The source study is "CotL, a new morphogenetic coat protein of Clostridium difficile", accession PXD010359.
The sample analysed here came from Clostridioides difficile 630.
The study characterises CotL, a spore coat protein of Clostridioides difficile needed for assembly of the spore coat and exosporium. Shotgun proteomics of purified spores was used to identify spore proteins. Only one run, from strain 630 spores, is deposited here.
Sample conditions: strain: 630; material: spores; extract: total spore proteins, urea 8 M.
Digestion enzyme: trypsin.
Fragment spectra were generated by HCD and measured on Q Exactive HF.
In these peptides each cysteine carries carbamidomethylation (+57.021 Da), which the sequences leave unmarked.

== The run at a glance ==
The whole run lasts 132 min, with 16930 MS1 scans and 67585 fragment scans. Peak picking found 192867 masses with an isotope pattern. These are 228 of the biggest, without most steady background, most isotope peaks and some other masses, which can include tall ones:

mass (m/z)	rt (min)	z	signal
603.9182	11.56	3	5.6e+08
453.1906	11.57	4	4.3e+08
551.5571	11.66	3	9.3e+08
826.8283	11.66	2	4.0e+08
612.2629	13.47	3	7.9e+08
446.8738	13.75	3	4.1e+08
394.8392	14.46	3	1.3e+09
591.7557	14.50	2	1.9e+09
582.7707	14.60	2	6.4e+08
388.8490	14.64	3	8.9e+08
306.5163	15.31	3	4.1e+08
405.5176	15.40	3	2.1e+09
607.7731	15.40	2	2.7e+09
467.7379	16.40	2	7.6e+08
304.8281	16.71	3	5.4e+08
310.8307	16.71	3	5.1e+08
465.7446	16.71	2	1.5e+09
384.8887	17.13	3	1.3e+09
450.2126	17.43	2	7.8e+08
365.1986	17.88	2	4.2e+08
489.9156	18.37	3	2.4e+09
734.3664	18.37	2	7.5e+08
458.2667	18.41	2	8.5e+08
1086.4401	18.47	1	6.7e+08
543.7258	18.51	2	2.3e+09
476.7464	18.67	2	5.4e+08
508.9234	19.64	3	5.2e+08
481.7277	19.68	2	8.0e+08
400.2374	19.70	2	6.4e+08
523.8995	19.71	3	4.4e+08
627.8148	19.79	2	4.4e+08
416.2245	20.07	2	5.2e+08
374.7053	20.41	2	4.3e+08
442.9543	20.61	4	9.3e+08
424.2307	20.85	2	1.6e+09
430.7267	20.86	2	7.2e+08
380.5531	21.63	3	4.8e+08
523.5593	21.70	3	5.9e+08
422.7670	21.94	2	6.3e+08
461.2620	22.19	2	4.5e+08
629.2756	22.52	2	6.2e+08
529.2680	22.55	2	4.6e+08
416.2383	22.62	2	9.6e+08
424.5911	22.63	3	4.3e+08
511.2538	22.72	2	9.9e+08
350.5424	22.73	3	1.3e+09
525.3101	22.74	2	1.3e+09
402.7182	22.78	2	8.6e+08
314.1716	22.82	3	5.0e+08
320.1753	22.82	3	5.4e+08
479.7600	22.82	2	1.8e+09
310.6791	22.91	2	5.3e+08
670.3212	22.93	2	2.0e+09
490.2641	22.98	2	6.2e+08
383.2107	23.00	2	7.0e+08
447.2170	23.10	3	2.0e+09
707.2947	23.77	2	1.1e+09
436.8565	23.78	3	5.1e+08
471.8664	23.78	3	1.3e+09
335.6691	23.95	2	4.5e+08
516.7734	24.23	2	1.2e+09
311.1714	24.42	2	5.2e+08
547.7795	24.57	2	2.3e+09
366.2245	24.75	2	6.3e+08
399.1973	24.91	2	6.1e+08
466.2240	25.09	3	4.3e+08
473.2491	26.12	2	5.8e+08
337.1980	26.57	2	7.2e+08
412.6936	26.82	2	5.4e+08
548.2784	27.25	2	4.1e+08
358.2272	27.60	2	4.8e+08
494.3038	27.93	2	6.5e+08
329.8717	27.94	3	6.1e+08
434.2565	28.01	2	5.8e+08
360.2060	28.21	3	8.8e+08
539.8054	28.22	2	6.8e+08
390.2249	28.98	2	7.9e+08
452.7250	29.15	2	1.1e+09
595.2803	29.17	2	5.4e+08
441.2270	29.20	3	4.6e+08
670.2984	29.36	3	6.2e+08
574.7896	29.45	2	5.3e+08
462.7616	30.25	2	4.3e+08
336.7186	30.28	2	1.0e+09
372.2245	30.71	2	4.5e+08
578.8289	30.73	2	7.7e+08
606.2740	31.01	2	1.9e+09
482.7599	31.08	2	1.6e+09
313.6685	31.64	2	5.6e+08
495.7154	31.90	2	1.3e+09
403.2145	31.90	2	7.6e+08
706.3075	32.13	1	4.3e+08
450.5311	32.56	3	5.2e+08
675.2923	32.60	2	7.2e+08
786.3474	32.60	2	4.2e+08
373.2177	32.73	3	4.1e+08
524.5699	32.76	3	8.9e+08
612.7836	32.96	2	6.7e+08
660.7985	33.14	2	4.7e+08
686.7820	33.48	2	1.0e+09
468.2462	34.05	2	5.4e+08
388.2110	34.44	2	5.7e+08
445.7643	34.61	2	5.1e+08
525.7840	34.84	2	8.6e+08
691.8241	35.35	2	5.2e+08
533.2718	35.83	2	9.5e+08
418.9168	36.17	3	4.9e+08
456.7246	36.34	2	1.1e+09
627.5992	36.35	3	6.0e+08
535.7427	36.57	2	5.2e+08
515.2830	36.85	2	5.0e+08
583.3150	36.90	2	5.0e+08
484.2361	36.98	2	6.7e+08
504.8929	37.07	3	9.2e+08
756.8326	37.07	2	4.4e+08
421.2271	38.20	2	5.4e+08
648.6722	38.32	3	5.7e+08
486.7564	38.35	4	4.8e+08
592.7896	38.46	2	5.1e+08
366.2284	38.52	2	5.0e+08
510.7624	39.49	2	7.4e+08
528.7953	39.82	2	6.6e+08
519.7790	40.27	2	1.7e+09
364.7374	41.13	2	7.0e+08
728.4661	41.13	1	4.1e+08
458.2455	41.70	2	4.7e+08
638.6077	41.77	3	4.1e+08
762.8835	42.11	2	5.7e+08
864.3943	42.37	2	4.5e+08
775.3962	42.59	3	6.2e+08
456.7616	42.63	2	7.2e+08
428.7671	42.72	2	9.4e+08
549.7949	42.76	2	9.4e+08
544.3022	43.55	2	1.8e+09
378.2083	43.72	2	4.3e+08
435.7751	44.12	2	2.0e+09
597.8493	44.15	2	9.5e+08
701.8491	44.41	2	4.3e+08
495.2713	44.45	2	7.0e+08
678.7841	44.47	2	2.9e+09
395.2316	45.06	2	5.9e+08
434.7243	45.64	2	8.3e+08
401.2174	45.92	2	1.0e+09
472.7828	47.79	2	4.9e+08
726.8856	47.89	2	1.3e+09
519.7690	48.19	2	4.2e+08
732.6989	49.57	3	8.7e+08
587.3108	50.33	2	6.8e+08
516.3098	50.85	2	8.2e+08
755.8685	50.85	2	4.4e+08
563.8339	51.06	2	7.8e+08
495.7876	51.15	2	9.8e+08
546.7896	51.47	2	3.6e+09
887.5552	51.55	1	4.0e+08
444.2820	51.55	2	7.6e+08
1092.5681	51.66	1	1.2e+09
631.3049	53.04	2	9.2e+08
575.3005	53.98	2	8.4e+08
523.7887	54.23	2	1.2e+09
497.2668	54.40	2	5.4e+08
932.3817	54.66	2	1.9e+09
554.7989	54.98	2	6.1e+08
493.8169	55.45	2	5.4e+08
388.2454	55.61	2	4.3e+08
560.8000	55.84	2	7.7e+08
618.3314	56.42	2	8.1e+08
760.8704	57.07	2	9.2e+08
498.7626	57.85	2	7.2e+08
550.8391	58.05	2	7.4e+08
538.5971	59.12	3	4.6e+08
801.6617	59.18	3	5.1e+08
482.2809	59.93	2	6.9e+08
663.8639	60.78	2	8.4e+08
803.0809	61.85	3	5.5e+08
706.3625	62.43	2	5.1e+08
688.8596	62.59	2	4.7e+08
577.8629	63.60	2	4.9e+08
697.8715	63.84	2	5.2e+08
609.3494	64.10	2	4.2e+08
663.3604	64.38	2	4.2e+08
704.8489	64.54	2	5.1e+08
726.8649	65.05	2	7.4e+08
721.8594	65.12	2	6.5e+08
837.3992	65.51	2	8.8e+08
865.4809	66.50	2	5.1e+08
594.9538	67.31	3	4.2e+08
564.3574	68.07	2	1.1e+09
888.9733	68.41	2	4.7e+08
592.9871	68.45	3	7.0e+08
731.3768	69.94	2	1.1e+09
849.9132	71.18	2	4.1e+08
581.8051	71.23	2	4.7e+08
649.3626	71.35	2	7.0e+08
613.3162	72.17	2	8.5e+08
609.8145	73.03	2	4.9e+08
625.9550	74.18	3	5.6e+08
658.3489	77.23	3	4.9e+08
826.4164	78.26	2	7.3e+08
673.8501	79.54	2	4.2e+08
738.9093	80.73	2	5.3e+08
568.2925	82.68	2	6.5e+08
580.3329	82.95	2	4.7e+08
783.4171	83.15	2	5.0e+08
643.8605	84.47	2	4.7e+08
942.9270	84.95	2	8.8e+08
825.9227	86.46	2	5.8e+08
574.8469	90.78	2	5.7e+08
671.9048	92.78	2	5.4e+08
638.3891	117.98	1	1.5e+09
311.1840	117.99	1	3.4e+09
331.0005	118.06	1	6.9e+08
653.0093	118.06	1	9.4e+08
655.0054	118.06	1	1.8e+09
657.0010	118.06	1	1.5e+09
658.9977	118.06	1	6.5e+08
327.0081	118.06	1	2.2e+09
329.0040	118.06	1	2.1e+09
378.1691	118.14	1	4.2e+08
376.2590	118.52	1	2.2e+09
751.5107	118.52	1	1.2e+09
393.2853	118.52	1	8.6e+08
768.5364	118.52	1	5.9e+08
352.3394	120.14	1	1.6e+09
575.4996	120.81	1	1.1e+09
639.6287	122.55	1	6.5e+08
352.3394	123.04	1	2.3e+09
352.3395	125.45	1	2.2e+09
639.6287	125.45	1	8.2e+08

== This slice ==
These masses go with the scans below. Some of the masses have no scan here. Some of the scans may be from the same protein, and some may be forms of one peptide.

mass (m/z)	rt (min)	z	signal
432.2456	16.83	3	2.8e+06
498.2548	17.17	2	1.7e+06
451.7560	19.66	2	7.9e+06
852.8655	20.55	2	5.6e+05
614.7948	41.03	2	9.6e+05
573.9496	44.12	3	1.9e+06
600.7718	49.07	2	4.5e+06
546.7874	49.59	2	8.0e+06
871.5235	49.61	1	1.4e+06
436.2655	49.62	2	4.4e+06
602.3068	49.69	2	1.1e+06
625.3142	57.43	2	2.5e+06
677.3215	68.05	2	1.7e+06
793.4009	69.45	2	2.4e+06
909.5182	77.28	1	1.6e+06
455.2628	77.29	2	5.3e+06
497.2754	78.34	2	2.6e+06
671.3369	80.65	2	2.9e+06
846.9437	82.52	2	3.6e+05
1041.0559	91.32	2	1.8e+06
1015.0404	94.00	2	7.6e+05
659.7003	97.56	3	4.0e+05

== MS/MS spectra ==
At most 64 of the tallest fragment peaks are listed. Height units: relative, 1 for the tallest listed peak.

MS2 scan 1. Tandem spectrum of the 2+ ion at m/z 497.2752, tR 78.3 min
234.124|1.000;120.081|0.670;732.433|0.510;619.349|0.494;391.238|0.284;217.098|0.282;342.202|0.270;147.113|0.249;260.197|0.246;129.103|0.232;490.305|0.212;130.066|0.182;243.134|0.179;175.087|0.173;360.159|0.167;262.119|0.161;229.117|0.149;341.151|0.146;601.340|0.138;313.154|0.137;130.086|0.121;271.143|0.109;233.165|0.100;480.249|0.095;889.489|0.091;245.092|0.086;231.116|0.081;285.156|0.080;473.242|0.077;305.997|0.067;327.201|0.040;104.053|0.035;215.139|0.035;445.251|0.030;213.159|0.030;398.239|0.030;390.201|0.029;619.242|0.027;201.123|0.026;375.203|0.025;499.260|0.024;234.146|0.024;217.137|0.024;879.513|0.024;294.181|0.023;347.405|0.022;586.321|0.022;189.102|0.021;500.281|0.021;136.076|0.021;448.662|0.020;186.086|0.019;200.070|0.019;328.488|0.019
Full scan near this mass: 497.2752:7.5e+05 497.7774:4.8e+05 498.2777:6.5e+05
Best candidate: NFIEVMLK (99%)
From: RNA-binding protein KhpB (jag, Q181S9)
Ion assignments:
  104.053 M immonium
  120.081 F immonium
  129.103 y1-18
  130.086 y1-17
  147.113 y1
  201.123 internal-EV-28
  215.139 internal-IE-28
  229.117 internal-EV
  231.116 internal-VM
  234.124 a2
  243.134 internal-IE
  245.092 b2-17
  260.197 y2
  262.119 b2
  342.202 internal-IEV
  360.159 internal-EVM
  375.203 b3
  390.201 internal-FIE
  391.238 y3
  473.242 internal-IEVM
  490.305 y4
  601.340 y5-18
  619.349 y5
  732.433 y6

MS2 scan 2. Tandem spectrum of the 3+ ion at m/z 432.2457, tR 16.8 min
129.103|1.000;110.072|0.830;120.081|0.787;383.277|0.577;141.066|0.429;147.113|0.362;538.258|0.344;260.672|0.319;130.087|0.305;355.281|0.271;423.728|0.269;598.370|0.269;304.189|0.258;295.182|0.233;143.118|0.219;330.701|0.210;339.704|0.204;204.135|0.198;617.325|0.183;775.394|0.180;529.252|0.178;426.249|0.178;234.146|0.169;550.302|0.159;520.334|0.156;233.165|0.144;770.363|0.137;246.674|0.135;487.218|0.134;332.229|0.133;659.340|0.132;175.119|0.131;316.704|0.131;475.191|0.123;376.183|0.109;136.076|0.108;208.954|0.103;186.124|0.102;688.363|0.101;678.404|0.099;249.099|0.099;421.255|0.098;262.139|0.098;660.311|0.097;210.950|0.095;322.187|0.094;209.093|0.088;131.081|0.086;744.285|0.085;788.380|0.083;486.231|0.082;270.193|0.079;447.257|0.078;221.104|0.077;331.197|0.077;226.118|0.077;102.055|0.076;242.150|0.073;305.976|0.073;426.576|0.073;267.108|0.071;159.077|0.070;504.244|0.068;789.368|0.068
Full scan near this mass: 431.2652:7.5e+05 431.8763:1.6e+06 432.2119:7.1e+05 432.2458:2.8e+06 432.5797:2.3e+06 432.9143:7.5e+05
Best candidate: RIIHSALQNDK (99%)
From: RNA-binding protein KhpB (jag, Q181S9)
Ion assignments:
  110.072 H immonium
  129.103 y1-18
  130.087 y1-17
  131.081 internal-SA-28
  141.066 internal-SA-18
  147.113 y1
  159.077 internal-SA
  242.150 internal-LQ
  260.672 b4^2+
  262.139 y2
  270.193 b2
  295.182 b5-18^2+
  304.189 b5^2+
  330.701 b6-18^2+
  331.197 b6-17^2+
  339.704 b6^2+
  355.281 a3
  376.183 y3
  383.277 b3
  486.231 y4-18
  487.218 y4-17
  504.244 y4
  520.334 b4
  617.325 y5
  678.404 b6
  688.363 y6
  775.394 y7

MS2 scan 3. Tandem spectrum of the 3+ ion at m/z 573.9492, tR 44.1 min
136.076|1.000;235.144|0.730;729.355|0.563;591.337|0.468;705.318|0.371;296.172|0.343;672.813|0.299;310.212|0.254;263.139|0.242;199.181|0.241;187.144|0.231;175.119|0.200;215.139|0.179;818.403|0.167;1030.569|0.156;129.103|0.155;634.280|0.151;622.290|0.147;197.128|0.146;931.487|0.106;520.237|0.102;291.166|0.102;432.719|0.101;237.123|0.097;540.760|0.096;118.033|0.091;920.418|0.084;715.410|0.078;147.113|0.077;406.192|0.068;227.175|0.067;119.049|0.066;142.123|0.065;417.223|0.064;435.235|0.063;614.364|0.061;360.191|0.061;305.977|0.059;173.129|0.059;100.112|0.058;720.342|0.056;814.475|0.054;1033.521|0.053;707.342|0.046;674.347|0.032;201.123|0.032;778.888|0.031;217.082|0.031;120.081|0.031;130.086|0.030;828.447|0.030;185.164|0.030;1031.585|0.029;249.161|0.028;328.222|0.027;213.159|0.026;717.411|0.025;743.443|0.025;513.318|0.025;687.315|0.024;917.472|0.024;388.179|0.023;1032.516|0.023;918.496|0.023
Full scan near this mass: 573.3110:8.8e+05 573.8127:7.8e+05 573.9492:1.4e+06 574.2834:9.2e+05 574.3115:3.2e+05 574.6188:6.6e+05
Best candidate: YVITYSEGTDPYRR (99%)
From: RNA-binding protein KhpB (jag, Q181S9)
Ion assignments:
  136.076 Y immonium
  175.119 y1
  185.164 internal-VI-28
  187.144 internal-IT-28
  197.128 internal-IT-18
  213.159 internal-VI
  215.139 internal-IT
  217.082 internal-SE
  235.144 a2
  263.139 b2
  296.172 y4^2+
  417.223 internal-PYR
  432.719 y7^2+
  540.760 y9^2+
  591.337 y4
  622.290 y10^2+
  672.813 y11^2+
  729.355 y12^2+
  778.888 y13^2+

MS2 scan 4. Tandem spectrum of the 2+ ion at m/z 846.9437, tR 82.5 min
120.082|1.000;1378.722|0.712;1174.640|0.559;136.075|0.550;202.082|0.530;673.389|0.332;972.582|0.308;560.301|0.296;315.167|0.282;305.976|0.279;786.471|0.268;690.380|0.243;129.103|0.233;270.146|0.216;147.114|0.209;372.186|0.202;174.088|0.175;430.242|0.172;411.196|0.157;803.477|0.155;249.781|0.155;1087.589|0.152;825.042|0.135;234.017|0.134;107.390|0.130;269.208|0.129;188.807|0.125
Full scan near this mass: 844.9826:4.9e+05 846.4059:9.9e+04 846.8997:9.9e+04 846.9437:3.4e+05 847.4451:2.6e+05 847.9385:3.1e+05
Best candidate: NSLGFSDSVIINDAIK (99%)
From: Sulfatase (CD630_02120, Q18CV3)
Ion assignments:
  120.082 F immonium
  129.103 y1-18
  147.114 y1
  174.088 a2
  202.082 b2
  315.167 b3
  372.186 b4
  560.301 y5
  673.389 y6
  786.471 y7
  972.582 y9
  1087.589 y10
  1174.640 y11
  1378.722 y13

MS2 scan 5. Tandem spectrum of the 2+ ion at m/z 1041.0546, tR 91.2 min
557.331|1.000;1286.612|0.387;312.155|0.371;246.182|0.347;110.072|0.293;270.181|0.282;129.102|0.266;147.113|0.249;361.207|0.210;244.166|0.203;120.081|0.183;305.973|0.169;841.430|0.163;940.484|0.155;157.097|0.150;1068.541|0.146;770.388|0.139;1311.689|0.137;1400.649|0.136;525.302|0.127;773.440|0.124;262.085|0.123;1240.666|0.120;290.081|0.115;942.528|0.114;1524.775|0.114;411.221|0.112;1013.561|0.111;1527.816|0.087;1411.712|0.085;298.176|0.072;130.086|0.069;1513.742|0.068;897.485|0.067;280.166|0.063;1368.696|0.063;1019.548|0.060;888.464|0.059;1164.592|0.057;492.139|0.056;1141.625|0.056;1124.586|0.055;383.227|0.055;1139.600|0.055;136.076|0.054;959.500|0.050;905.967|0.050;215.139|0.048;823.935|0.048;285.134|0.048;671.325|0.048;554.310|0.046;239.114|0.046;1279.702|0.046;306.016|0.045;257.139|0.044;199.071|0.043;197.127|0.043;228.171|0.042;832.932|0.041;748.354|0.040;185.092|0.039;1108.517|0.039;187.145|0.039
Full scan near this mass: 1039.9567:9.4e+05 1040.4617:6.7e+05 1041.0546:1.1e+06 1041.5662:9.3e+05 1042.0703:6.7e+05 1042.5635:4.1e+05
Best candidate: none found

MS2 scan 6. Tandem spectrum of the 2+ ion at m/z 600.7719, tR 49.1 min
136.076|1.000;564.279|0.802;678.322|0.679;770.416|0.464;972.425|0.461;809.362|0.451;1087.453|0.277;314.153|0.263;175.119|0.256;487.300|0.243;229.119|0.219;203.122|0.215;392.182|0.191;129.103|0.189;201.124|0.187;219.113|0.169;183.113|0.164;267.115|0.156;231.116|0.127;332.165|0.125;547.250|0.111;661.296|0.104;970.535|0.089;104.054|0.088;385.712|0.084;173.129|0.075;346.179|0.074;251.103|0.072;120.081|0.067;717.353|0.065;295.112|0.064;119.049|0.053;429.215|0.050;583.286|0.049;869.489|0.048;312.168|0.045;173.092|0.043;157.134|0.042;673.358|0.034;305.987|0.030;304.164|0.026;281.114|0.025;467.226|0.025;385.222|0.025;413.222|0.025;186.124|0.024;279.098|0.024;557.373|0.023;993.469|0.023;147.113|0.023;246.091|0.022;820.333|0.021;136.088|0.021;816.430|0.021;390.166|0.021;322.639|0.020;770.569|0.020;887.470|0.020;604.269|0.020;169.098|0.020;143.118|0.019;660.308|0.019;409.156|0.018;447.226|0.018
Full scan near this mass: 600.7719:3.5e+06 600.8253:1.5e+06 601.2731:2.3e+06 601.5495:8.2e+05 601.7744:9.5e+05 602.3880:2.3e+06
Best candidate: LDYMNPYER (99%)
From: RNA-binding protein KhpB (jag, Q181S9)
Ion assignments:
  104.054 M immonium
  136.076 Y immonium
  175.119 y1
  201.124 a2
  229.119 b2
  246.091 internal-MN
  251.103 internal-DY-28
  267.115 internal-YM-28
  279.098 internal-DY
  295.112 internal-YM
  304.164 y2
  390.166 internal-PYE
  392.182 b3
  409.156 internal-YMN
  467.226 y3
  547.250 y4-17
  564.279 y4
  660.308 y5-18
  661.296 y5-17
  678.322 y5
  809.362 y6
  972.425 y7
  1087.453 y8

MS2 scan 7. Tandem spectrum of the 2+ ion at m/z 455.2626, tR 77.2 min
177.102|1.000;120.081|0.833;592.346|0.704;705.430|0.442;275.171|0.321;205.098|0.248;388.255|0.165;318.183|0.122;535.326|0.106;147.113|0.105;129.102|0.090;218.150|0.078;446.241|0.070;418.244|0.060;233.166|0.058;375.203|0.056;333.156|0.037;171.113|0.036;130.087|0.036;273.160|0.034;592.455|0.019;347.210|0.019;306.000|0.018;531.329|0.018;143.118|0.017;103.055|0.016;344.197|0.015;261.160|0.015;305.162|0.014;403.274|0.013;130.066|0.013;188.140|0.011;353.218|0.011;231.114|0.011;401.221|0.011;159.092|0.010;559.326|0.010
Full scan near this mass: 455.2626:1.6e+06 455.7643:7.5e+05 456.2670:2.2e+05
Best candidate: GFLGFIGAK (99%)
From: RNA-binding protein KhpB (jag, Q181S9)
Ion assignments:
  120.081 F immonium
  129.102 y1-18
  130.087 y1-17
  143.118 internal-LG-28
  147.113 y1
  171.113 internal-LG
  177.102 a2
  205.098 b2
  218.150 y2
  233.166 internal-FL-28
  261.160 internal-FL
  275.171 y3
  318.183 b3
  347.210 a4
  353.218 y7^2+
  375.203 b4
  388.255 y4
  418.244 y8-17^2+
  535.326 y5
  592.346 y6
  705.430 y7

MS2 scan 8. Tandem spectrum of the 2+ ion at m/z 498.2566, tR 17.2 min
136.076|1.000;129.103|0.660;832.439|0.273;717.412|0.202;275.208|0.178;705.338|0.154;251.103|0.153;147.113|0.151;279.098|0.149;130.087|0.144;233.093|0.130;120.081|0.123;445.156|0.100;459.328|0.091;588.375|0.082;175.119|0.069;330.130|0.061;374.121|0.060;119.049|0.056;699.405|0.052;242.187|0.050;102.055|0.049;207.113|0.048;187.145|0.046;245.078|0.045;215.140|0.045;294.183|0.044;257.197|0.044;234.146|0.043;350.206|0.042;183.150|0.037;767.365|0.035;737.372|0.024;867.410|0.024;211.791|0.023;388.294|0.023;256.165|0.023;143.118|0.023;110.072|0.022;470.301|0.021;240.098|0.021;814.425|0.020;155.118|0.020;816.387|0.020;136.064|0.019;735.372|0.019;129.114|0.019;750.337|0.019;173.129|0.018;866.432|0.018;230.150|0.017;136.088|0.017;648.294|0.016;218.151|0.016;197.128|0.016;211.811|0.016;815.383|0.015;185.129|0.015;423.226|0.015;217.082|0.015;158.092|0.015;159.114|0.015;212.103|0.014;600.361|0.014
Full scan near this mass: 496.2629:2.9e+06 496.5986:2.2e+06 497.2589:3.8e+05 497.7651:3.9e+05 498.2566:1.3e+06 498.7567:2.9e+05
Best candidate: YDEEAIKK (99%)
From: Sulfatase (CD630_02120, Q18CV3)
Ion assignments:
  102.055 E immonium
  129.103 y1-18
  130.087 y1-17
  136.076 Y immonium
  147.113 y1
  185.129 internal-AI
  217.082 internal-DE-28
  242.187 internal-IK
  245.078 internal-DE
  251.103 a2
  257.197 y2-18
  275.208 y2
  279.098 b2
  330.130 internal-EEA
  350.206 y6-18^2+
  374.121 internal-DEE
  388.294 y3
  445.156 internal-DEEA
  459.328 y4
  588.375 y5
  699.405 y6-18
  717.412 y6
  814.425 y7-18
  832.439 y7

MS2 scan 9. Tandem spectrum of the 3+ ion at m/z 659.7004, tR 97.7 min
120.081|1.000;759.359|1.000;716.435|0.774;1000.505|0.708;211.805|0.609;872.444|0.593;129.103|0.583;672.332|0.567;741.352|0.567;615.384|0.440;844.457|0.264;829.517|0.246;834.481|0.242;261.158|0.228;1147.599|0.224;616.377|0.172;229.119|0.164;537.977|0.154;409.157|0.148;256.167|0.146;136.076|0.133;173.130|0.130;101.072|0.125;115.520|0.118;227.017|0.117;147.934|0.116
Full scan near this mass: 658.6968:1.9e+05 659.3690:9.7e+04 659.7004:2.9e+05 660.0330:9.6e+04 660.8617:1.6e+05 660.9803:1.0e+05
Best candidate: RGETLDSIQFLTGLALNK at M+1 (90%)
From: RNA-binding protein KhpB (jag, Q181S9)
Ion assignments:
  101.072 Q immonium
  120.081 F immonium
  129.103 y1-18
  229.119 internal-LD
  261.158 y2
  615.384 y6
  672.332 b6
  716.435 y7
  741.352 b7-18
  759.359 b7
  829.517 y8
  844.457 a8
  872.444 b8
  1000.505 b9

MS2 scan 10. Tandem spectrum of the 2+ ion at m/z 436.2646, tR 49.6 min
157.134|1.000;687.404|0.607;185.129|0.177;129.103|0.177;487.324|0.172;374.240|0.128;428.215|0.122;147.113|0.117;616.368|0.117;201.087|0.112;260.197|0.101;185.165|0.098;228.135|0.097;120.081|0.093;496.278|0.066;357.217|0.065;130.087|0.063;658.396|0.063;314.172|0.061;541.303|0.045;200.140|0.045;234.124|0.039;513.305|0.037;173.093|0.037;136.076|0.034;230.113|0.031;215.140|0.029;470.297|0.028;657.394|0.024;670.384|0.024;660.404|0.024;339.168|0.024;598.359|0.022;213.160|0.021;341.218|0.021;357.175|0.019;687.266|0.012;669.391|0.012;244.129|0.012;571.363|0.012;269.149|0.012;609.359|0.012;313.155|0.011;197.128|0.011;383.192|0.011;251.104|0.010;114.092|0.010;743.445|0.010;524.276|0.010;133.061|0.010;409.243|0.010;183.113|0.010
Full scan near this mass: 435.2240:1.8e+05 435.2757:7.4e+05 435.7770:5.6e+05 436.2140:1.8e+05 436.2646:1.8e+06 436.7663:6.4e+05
Best candidate: AIAELNLK (99%)
From: RNA-binding protein KhpB (jag, Q181S9)
Ion assignments:
  129.103 y1-18
  130.087 y1-17
  147.113 y1
  157.134 a2
  173.093 internal-AE-28
  185.129 b2
  200.140 internal-LN-28
  201.087 internal-AE
  228.135 internal-LN
  260.197 y2
  314.172 internal-IAE
  339.168 internal-ELN-18
  341.218 internal-LNL
  357.175 internal-ELN
  357.217 y3-17
  374.240 y3
  428.215 internal-AELN
  470.297 y4-17
  487.324 y4
  598.359 y5-18
  616.368 y5
  669.391 y6-18
  670.384 y6-17
  687.404 y6

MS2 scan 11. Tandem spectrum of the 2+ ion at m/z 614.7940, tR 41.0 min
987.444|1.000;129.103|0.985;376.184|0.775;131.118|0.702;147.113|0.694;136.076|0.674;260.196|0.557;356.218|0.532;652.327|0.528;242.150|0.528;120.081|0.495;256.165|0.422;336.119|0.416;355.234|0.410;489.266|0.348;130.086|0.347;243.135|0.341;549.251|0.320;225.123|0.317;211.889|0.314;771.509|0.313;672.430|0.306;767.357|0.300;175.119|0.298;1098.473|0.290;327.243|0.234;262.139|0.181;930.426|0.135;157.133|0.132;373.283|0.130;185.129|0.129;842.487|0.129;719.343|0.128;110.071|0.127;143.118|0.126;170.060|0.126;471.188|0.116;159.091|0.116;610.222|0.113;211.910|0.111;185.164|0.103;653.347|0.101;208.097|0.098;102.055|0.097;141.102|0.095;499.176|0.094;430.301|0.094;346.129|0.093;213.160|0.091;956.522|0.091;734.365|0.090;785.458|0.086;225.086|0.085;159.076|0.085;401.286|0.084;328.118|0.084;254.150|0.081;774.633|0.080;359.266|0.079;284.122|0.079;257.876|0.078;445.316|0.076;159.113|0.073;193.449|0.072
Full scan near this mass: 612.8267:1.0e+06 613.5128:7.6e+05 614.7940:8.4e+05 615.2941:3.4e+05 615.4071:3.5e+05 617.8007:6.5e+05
Best candidate: IQGYDYINDK (99%)
From: Sulfatase (CD630_02120, Q18CV3)
Ion assignments:
  129.103 y1-18
  130.086 y1-17
  136.076 Y immonium
  147.113 y1
  225.123 b2-17
  242.150 b2
  262.139 y2
  336.119 internal-GYD
  376.184 y3
  489.266 y4
  549.251 y9-18^2+
  652.327 y5
  767.357 y6
  930.426 y7
  987.444 y8
  1098.473 y9-17

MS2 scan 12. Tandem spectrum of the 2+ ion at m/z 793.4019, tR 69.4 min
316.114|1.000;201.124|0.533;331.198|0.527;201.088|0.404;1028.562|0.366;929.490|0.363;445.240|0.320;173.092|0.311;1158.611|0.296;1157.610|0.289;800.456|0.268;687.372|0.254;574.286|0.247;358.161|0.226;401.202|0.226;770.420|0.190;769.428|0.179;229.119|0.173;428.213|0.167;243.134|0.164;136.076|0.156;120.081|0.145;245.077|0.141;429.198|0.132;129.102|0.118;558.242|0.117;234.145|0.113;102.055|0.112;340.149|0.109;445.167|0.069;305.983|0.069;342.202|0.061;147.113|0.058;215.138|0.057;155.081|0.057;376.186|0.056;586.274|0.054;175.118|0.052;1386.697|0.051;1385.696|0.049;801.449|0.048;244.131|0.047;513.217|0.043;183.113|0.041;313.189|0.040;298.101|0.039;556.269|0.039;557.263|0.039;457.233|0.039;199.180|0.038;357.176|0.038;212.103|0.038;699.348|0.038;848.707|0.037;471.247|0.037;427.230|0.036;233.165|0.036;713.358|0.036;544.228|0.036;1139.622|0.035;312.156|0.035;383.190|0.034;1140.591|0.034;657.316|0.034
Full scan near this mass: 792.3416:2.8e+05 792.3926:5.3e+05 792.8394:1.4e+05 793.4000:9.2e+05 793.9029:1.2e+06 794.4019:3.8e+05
Best candidate: AEDIEVEILENPSK (99%)
From: RNA-binding protein KhpB (jag, Q181S9)
Ion assignments:
  102.055 E immonium
  129.102 y1-18
  147.113 y1
  173.092 a2
  201.088 b2
  201.124 internal-DI-28
  212.103 internal-NP
  215.138 internal-IE-28
  229.119 internal-DI
  234.145 y2
  243.134 internal-IE
  245.077 internal-ED
  298.101 b3-18
  313.189 y3-18
  316.114 b3
  331.198 y3
  340.149 internal-EDI-18
  342.202 internal-IEV
  357.176 internal-LEN
  358.161 internal-EDI
  401.202 a4
  427.230 y4-18
  428.213 y4-17
  429.198 b4
  445.240 y4
  457.233 internal-DIEV
  471.247 internal-IEVE
  556.269 y5-18
  557.263 y5-17
  558.242 b5
  574.286 y5
  657.316 b6
  687.372 y6
  800.456 y7
  929.490 y8
  1028.562 y9
  1140.591 y10-17
  1157.610 y10
  1158.611 y10 isotope
  1385.696 y12
  1386.697 y12 isotope

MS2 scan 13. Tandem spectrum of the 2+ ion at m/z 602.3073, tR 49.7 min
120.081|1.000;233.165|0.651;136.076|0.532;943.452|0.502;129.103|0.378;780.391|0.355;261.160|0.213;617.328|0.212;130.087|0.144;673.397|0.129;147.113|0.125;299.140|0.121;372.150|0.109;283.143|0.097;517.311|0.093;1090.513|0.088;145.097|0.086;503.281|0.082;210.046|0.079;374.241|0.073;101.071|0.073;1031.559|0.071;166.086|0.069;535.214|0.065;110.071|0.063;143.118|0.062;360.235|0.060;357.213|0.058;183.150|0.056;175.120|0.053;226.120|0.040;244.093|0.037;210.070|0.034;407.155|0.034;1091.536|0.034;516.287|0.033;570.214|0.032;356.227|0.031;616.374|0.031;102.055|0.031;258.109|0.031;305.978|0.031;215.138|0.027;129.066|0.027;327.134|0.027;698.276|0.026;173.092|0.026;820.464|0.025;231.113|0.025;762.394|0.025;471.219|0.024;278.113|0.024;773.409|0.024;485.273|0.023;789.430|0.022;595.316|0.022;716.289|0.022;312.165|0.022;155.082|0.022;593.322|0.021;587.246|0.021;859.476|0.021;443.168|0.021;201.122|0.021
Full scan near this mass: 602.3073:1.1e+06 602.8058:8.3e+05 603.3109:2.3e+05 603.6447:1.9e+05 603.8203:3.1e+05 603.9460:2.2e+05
Best candidate: LFYYNEQVK (99%)
From: Sulfatase (CD630_02120, Q18CV3)
Ion assignments:
  101.071 Q immonium
  102.055 E immonium
  120.081 F immonium
  129.103 y1-18
  130.087 y1-17
  136.076 Y immonium
  147.113 y1
  233.165 a2
  244.093 internal-NE
  258.109 internal-EQ
  261.160 b2
  278.113 internal-YN
  299.140 internal-YY-28
  327.134 internal-YY
  356.227 y3-18
  357.213 y3-17
  372.150 internal-NEQ
  374.241 y3
  407.155 internal-YNE
  471.219 internal-NEQV
  485.273 y4-18
  503.281 y4
  535.214 internal-YNEQ
  617.328 y5
  780.391 y6
  943.452 y7
  1090.513 y8

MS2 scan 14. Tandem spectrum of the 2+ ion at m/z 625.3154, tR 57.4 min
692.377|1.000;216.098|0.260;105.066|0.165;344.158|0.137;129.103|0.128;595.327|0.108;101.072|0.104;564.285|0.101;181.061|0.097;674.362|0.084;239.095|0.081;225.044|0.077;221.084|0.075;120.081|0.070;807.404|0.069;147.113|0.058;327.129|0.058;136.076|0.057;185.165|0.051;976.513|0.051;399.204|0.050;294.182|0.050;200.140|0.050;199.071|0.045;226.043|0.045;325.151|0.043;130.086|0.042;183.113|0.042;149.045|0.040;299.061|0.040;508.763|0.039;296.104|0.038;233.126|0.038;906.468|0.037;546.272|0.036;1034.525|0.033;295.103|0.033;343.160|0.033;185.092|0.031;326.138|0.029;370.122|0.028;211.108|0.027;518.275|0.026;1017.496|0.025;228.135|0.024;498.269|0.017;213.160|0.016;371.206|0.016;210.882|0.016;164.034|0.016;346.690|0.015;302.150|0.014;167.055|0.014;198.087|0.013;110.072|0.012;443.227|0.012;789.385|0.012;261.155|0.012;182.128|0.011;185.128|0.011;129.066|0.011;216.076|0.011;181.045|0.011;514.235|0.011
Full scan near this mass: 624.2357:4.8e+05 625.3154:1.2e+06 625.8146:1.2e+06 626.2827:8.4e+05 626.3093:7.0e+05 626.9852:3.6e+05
Best candidate: SQQVDPPGFFK (99%)
From: Sulfatase (CD630_02120, Q18CV3)
Ion assignments:
  101.072 Q immonium
  120.081 F immonium
  129.103 y1-18
  130.086 y1-17
  147.113 y1
  198.087 b2-18
  199.071 b2-17
  200.140 internal-QV-28
  216.098 b2
  228.135 internal-QV
  294.182 y2
  302.150 internal-PGF
  327.129 b3-17
  343.160 internal-QVD
  344.158 b3
  346.690 y6^2+
  399.204 internal-PPGF
  443.227 b4
  498.269 y4
  508.763 y9-18^2+
  546.272 internal-PPGFF
  595.327 y5
  692.377 y6
  789.385 y7-18
  807.404 y7
  906.468 y8
  1017.496 y9-17
  1034.525 y9

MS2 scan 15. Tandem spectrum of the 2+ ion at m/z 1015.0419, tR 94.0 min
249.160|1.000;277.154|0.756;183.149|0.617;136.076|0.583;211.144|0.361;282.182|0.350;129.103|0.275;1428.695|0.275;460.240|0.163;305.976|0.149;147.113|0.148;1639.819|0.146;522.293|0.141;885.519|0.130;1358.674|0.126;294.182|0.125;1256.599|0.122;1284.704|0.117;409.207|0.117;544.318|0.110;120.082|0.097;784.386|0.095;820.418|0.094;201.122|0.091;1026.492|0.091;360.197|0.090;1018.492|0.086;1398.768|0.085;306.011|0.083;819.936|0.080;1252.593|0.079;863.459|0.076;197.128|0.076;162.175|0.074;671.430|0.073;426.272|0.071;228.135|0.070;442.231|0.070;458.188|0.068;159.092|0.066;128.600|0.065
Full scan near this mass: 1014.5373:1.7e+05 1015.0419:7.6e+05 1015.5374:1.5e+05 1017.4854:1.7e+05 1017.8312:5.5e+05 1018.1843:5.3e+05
Best candidate: YIIPIATTEYNQVIDFK at M+1 (99%)
From: Sulfatase (CD630_02120, Q18CV3)
Ion assignments:
  120.082 F immonium
  129.103 y1-18
  136.076 Y immonium
  147.113 y1
  183.149 internal-IP-28
  211.144 internal-IP
  228.135 internal-QV
  249.160 a2
  277.154 b2
  282.182 internal-PIA
  294.182 y2
  409.207 y3
  522.293 y4
  819.936 y14^2+
  863.459 y7
  1256.599 y10
  1428.695 y12

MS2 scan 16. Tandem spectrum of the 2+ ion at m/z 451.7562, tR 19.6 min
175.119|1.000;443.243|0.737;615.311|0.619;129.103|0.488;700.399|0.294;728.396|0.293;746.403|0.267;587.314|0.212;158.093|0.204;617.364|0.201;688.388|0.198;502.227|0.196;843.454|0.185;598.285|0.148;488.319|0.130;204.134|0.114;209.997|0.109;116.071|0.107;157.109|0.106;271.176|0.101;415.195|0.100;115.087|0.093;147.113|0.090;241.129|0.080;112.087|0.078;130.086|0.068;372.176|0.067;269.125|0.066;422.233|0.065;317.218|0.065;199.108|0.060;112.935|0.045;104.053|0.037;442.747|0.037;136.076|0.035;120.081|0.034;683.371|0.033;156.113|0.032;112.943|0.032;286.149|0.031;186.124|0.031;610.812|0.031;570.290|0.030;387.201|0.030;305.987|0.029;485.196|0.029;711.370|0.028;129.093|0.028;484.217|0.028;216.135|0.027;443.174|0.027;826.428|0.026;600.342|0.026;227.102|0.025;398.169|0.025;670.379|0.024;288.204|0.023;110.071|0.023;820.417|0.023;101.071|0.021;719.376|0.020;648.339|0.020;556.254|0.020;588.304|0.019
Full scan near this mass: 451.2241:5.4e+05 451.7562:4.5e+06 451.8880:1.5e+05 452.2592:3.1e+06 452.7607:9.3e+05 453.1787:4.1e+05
Best candidate: REESLIR (99%)
From: RNA-binding protein KhpB (jag, Q181S9)
Ion assignments:
  112.087 R-17 immonium
  157.109 y1-18
  158.093 y1-17
  175.119 y1
  269.125 b2-17
  271.176 y2-17
  286.149 b2
  288.204 y2
  387.201 a3
  398.169 b3-17
  415.195 b3
  443.243 p-17^2+
  484.217 b4-18
  485.196 b4-17
  488.319 y4
  502.227 b4
  587.314 a5
  598.285 b5-17
  600.342 y5-17
  615.311 b5
  617.364 y5
  700.399 a6
  711.370 b6-17
  728.396 b6
  746.403 y6

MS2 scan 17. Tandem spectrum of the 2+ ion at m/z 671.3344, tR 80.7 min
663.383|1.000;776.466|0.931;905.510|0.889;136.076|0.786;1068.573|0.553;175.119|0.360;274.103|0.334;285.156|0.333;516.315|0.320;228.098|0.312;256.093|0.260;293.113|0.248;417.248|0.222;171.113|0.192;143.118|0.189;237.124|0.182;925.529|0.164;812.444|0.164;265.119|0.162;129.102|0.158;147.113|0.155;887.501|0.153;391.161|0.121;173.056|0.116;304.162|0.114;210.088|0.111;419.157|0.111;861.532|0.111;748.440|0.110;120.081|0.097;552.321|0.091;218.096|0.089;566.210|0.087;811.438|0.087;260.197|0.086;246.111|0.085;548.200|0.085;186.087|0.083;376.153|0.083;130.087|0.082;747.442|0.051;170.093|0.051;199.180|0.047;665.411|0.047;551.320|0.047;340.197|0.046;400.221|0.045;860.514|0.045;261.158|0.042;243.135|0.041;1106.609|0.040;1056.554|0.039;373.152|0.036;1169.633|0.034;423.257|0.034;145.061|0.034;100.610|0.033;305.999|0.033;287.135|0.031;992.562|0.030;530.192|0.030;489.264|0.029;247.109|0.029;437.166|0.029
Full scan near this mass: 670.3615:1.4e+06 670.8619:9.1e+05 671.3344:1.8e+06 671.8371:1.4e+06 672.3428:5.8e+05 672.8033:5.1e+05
Best candidate: DGTYEIFVIER (90%)
From: RNA-binding protein KhpB (jag, Q181S9)
Ion assignments:
  120.081 F immonium
  136.076 Y immonium
  145.061 a2
  173.056 b2
  175.119 y1
  237.124 internal-TY-28
  243.135 internal-EI
  246.111 a3
  247.109 internal-TY-18
  256.093 b3-18
  261.158 internal-IF
  265.119 internal-TY
  274.103 b3
  287.135 y2-17
  293.113 internal-YE
  304.162 y2
  400.221 y3-17
  417.248 y3
  419.157 b4-18
  437.166 b4
  516.315 y4
  548.200 b5-18
  566.210 b5
  663.383 y5
  776.466 y6
  887.501 y7-18
  905.510 y7
  1068.573 y8
Probably mixed in: VANMIM[Oxidation]LGAYLK (2+), giving y1 147.113, b2 171.113, y2 260.197, b3 285.156, y3 423.257, y5 551.320, y7 811.438

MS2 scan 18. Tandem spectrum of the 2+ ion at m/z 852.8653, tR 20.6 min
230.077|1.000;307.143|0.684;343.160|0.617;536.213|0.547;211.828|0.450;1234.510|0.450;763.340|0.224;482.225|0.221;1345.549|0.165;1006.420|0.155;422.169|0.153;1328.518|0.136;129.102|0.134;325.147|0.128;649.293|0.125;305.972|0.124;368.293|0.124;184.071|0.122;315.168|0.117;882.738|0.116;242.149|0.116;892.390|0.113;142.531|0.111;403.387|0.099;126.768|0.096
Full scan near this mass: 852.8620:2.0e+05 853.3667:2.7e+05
Best candidate: NDIQNNNENINDCK (99%)
From: Uncharacterized protein (CD630_21850, Q185X3)
Ion assignments:
  129.102 y1-18
  230.077 b2
  242.149 internal-IQ
  307.143 y2
  315.168 a3
  325.147 b3-18
  343.160 b3
  422.169 y3
  536.213 y4
  649.293 y5
  763.340 y6
  892.390 y7
  1006.420 y8
  1234.510 y10
  1345.549 y11-17

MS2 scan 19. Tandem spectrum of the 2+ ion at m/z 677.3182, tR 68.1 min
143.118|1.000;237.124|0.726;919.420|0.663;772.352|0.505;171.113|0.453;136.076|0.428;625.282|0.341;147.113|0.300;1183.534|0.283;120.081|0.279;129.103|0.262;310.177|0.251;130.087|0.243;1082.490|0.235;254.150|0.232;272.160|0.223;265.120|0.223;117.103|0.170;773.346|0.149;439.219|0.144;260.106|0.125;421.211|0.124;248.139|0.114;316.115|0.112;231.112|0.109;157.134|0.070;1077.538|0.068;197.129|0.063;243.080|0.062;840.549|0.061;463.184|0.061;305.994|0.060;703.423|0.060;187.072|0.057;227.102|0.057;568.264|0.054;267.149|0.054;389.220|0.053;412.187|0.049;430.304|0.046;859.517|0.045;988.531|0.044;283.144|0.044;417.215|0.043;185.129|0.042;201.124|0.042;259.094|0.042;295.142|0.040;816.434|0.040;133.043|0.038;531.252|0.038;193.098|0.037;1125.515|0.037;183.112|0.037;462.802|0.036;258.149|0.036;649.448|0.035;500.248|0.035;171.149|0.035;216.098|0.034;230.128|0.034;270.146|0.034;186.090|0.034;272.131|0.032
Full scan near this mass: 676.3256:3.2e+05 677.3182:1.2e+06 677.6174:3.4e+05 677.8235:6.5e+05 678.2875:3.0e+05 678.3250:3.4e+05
Best candidate: AVTYFFGEEYK (99%)
From: Sulfatase (CD630_02120, Q18CV3)
Ion assignments:
  120.081 F immonium
  129.103 y1-18
  130.087 y1-17
  136.076 Y immonium
  143.118 a2
  147.113 y1
  171.113 b2
  183.112 internal-VT-18
  187.072 internal-GE
  201.124 internal-VT
  237.124 internal-TY-28
  254.150 b3-18
  259.094 internal-EE
  265.120 internal-TY
  267.149 internal-FF-28
  272.160 b3
  295.142 internal-FF
  310.177 y2
  316.115 internal-GEE
  412.187 internal-TYF
  417.215 b4-18
  421.211 y3-18
  439.219 y3
  463.184 internal-FGEE
  568.264 y4
  625.282 y5
  772.352 y6
  919.420 y7
  1082.490 y8
  1183.534 y9

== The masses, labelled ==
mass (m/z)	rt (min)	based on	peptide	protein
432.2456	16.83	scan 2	RIIHSALQNDK	jag
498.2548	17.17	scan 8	YDEEAIKK	Sulfatase (Q18CV3)
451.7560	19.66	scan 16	REESLIR	jag
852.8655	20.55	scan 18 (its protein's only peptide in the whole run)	NDIQNNNENINDCK	Uncharacterized protein (Q185X3) (rests on one peptide)
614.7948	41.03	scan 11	IQGYDYINDK	Sulfatase (Q18CV3)
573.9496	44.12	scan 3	YVITYSEGTDPYRR	jag
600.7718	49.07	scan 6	LDYMNPYER	jag
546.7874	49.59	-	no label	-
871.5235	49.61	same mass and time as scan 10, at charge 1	AIAELNLK	jag
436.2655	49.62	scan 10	AIAELNLK	jag
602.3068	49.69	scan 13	LFYYNEQVK	Sulfatase (Q18CV3)
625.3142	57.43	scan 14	SQQVDPPGFFK	Sulfatase (Q18CV3)
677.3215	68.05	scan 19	AVTYFFGEEYK	Sulfatase (Q18CV3)
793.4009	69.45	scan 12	AEDIEVEILENPSK	jag
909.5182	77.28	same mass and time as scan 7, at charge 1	GFLGFIGAK	jag
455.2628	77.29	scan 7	GFLGFIGAK	jag
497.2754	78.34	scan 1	NFIEVMLK	jag
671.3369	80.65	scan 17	DGTYEIFVIER	jag
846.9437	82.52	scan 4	NSLGFSDSVIINDAIK	Sulfatase (Q18CV3)
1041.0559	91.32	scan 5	no label	-
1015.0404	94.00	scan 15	YIIPIATTEYNQVIDFK at M+1	Sulfatase (Q18CV3)
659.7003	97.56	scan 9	RGETLDSIQFLTGLALNK at M+1	jag

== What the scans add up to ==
- Scans 1, 2, 3, 6, 7, 9, 10, 12, 16 and 17: 10 peptides of RNA-binding protein KhpB (jag, Q181S9). These scans cover residues 20-61, 68-75, 108-125, 145-151 and 169-202 of its 209 residues.
- Scans 4, 8, 11, 13, 14, 15 and 19: 7 peptides of Sulfatase (CD630_02120, Q18CV3). These scans cover residues 40-50, 103-121, 234-250, 258-268, 417-432 and 492-499 of its 687 residues.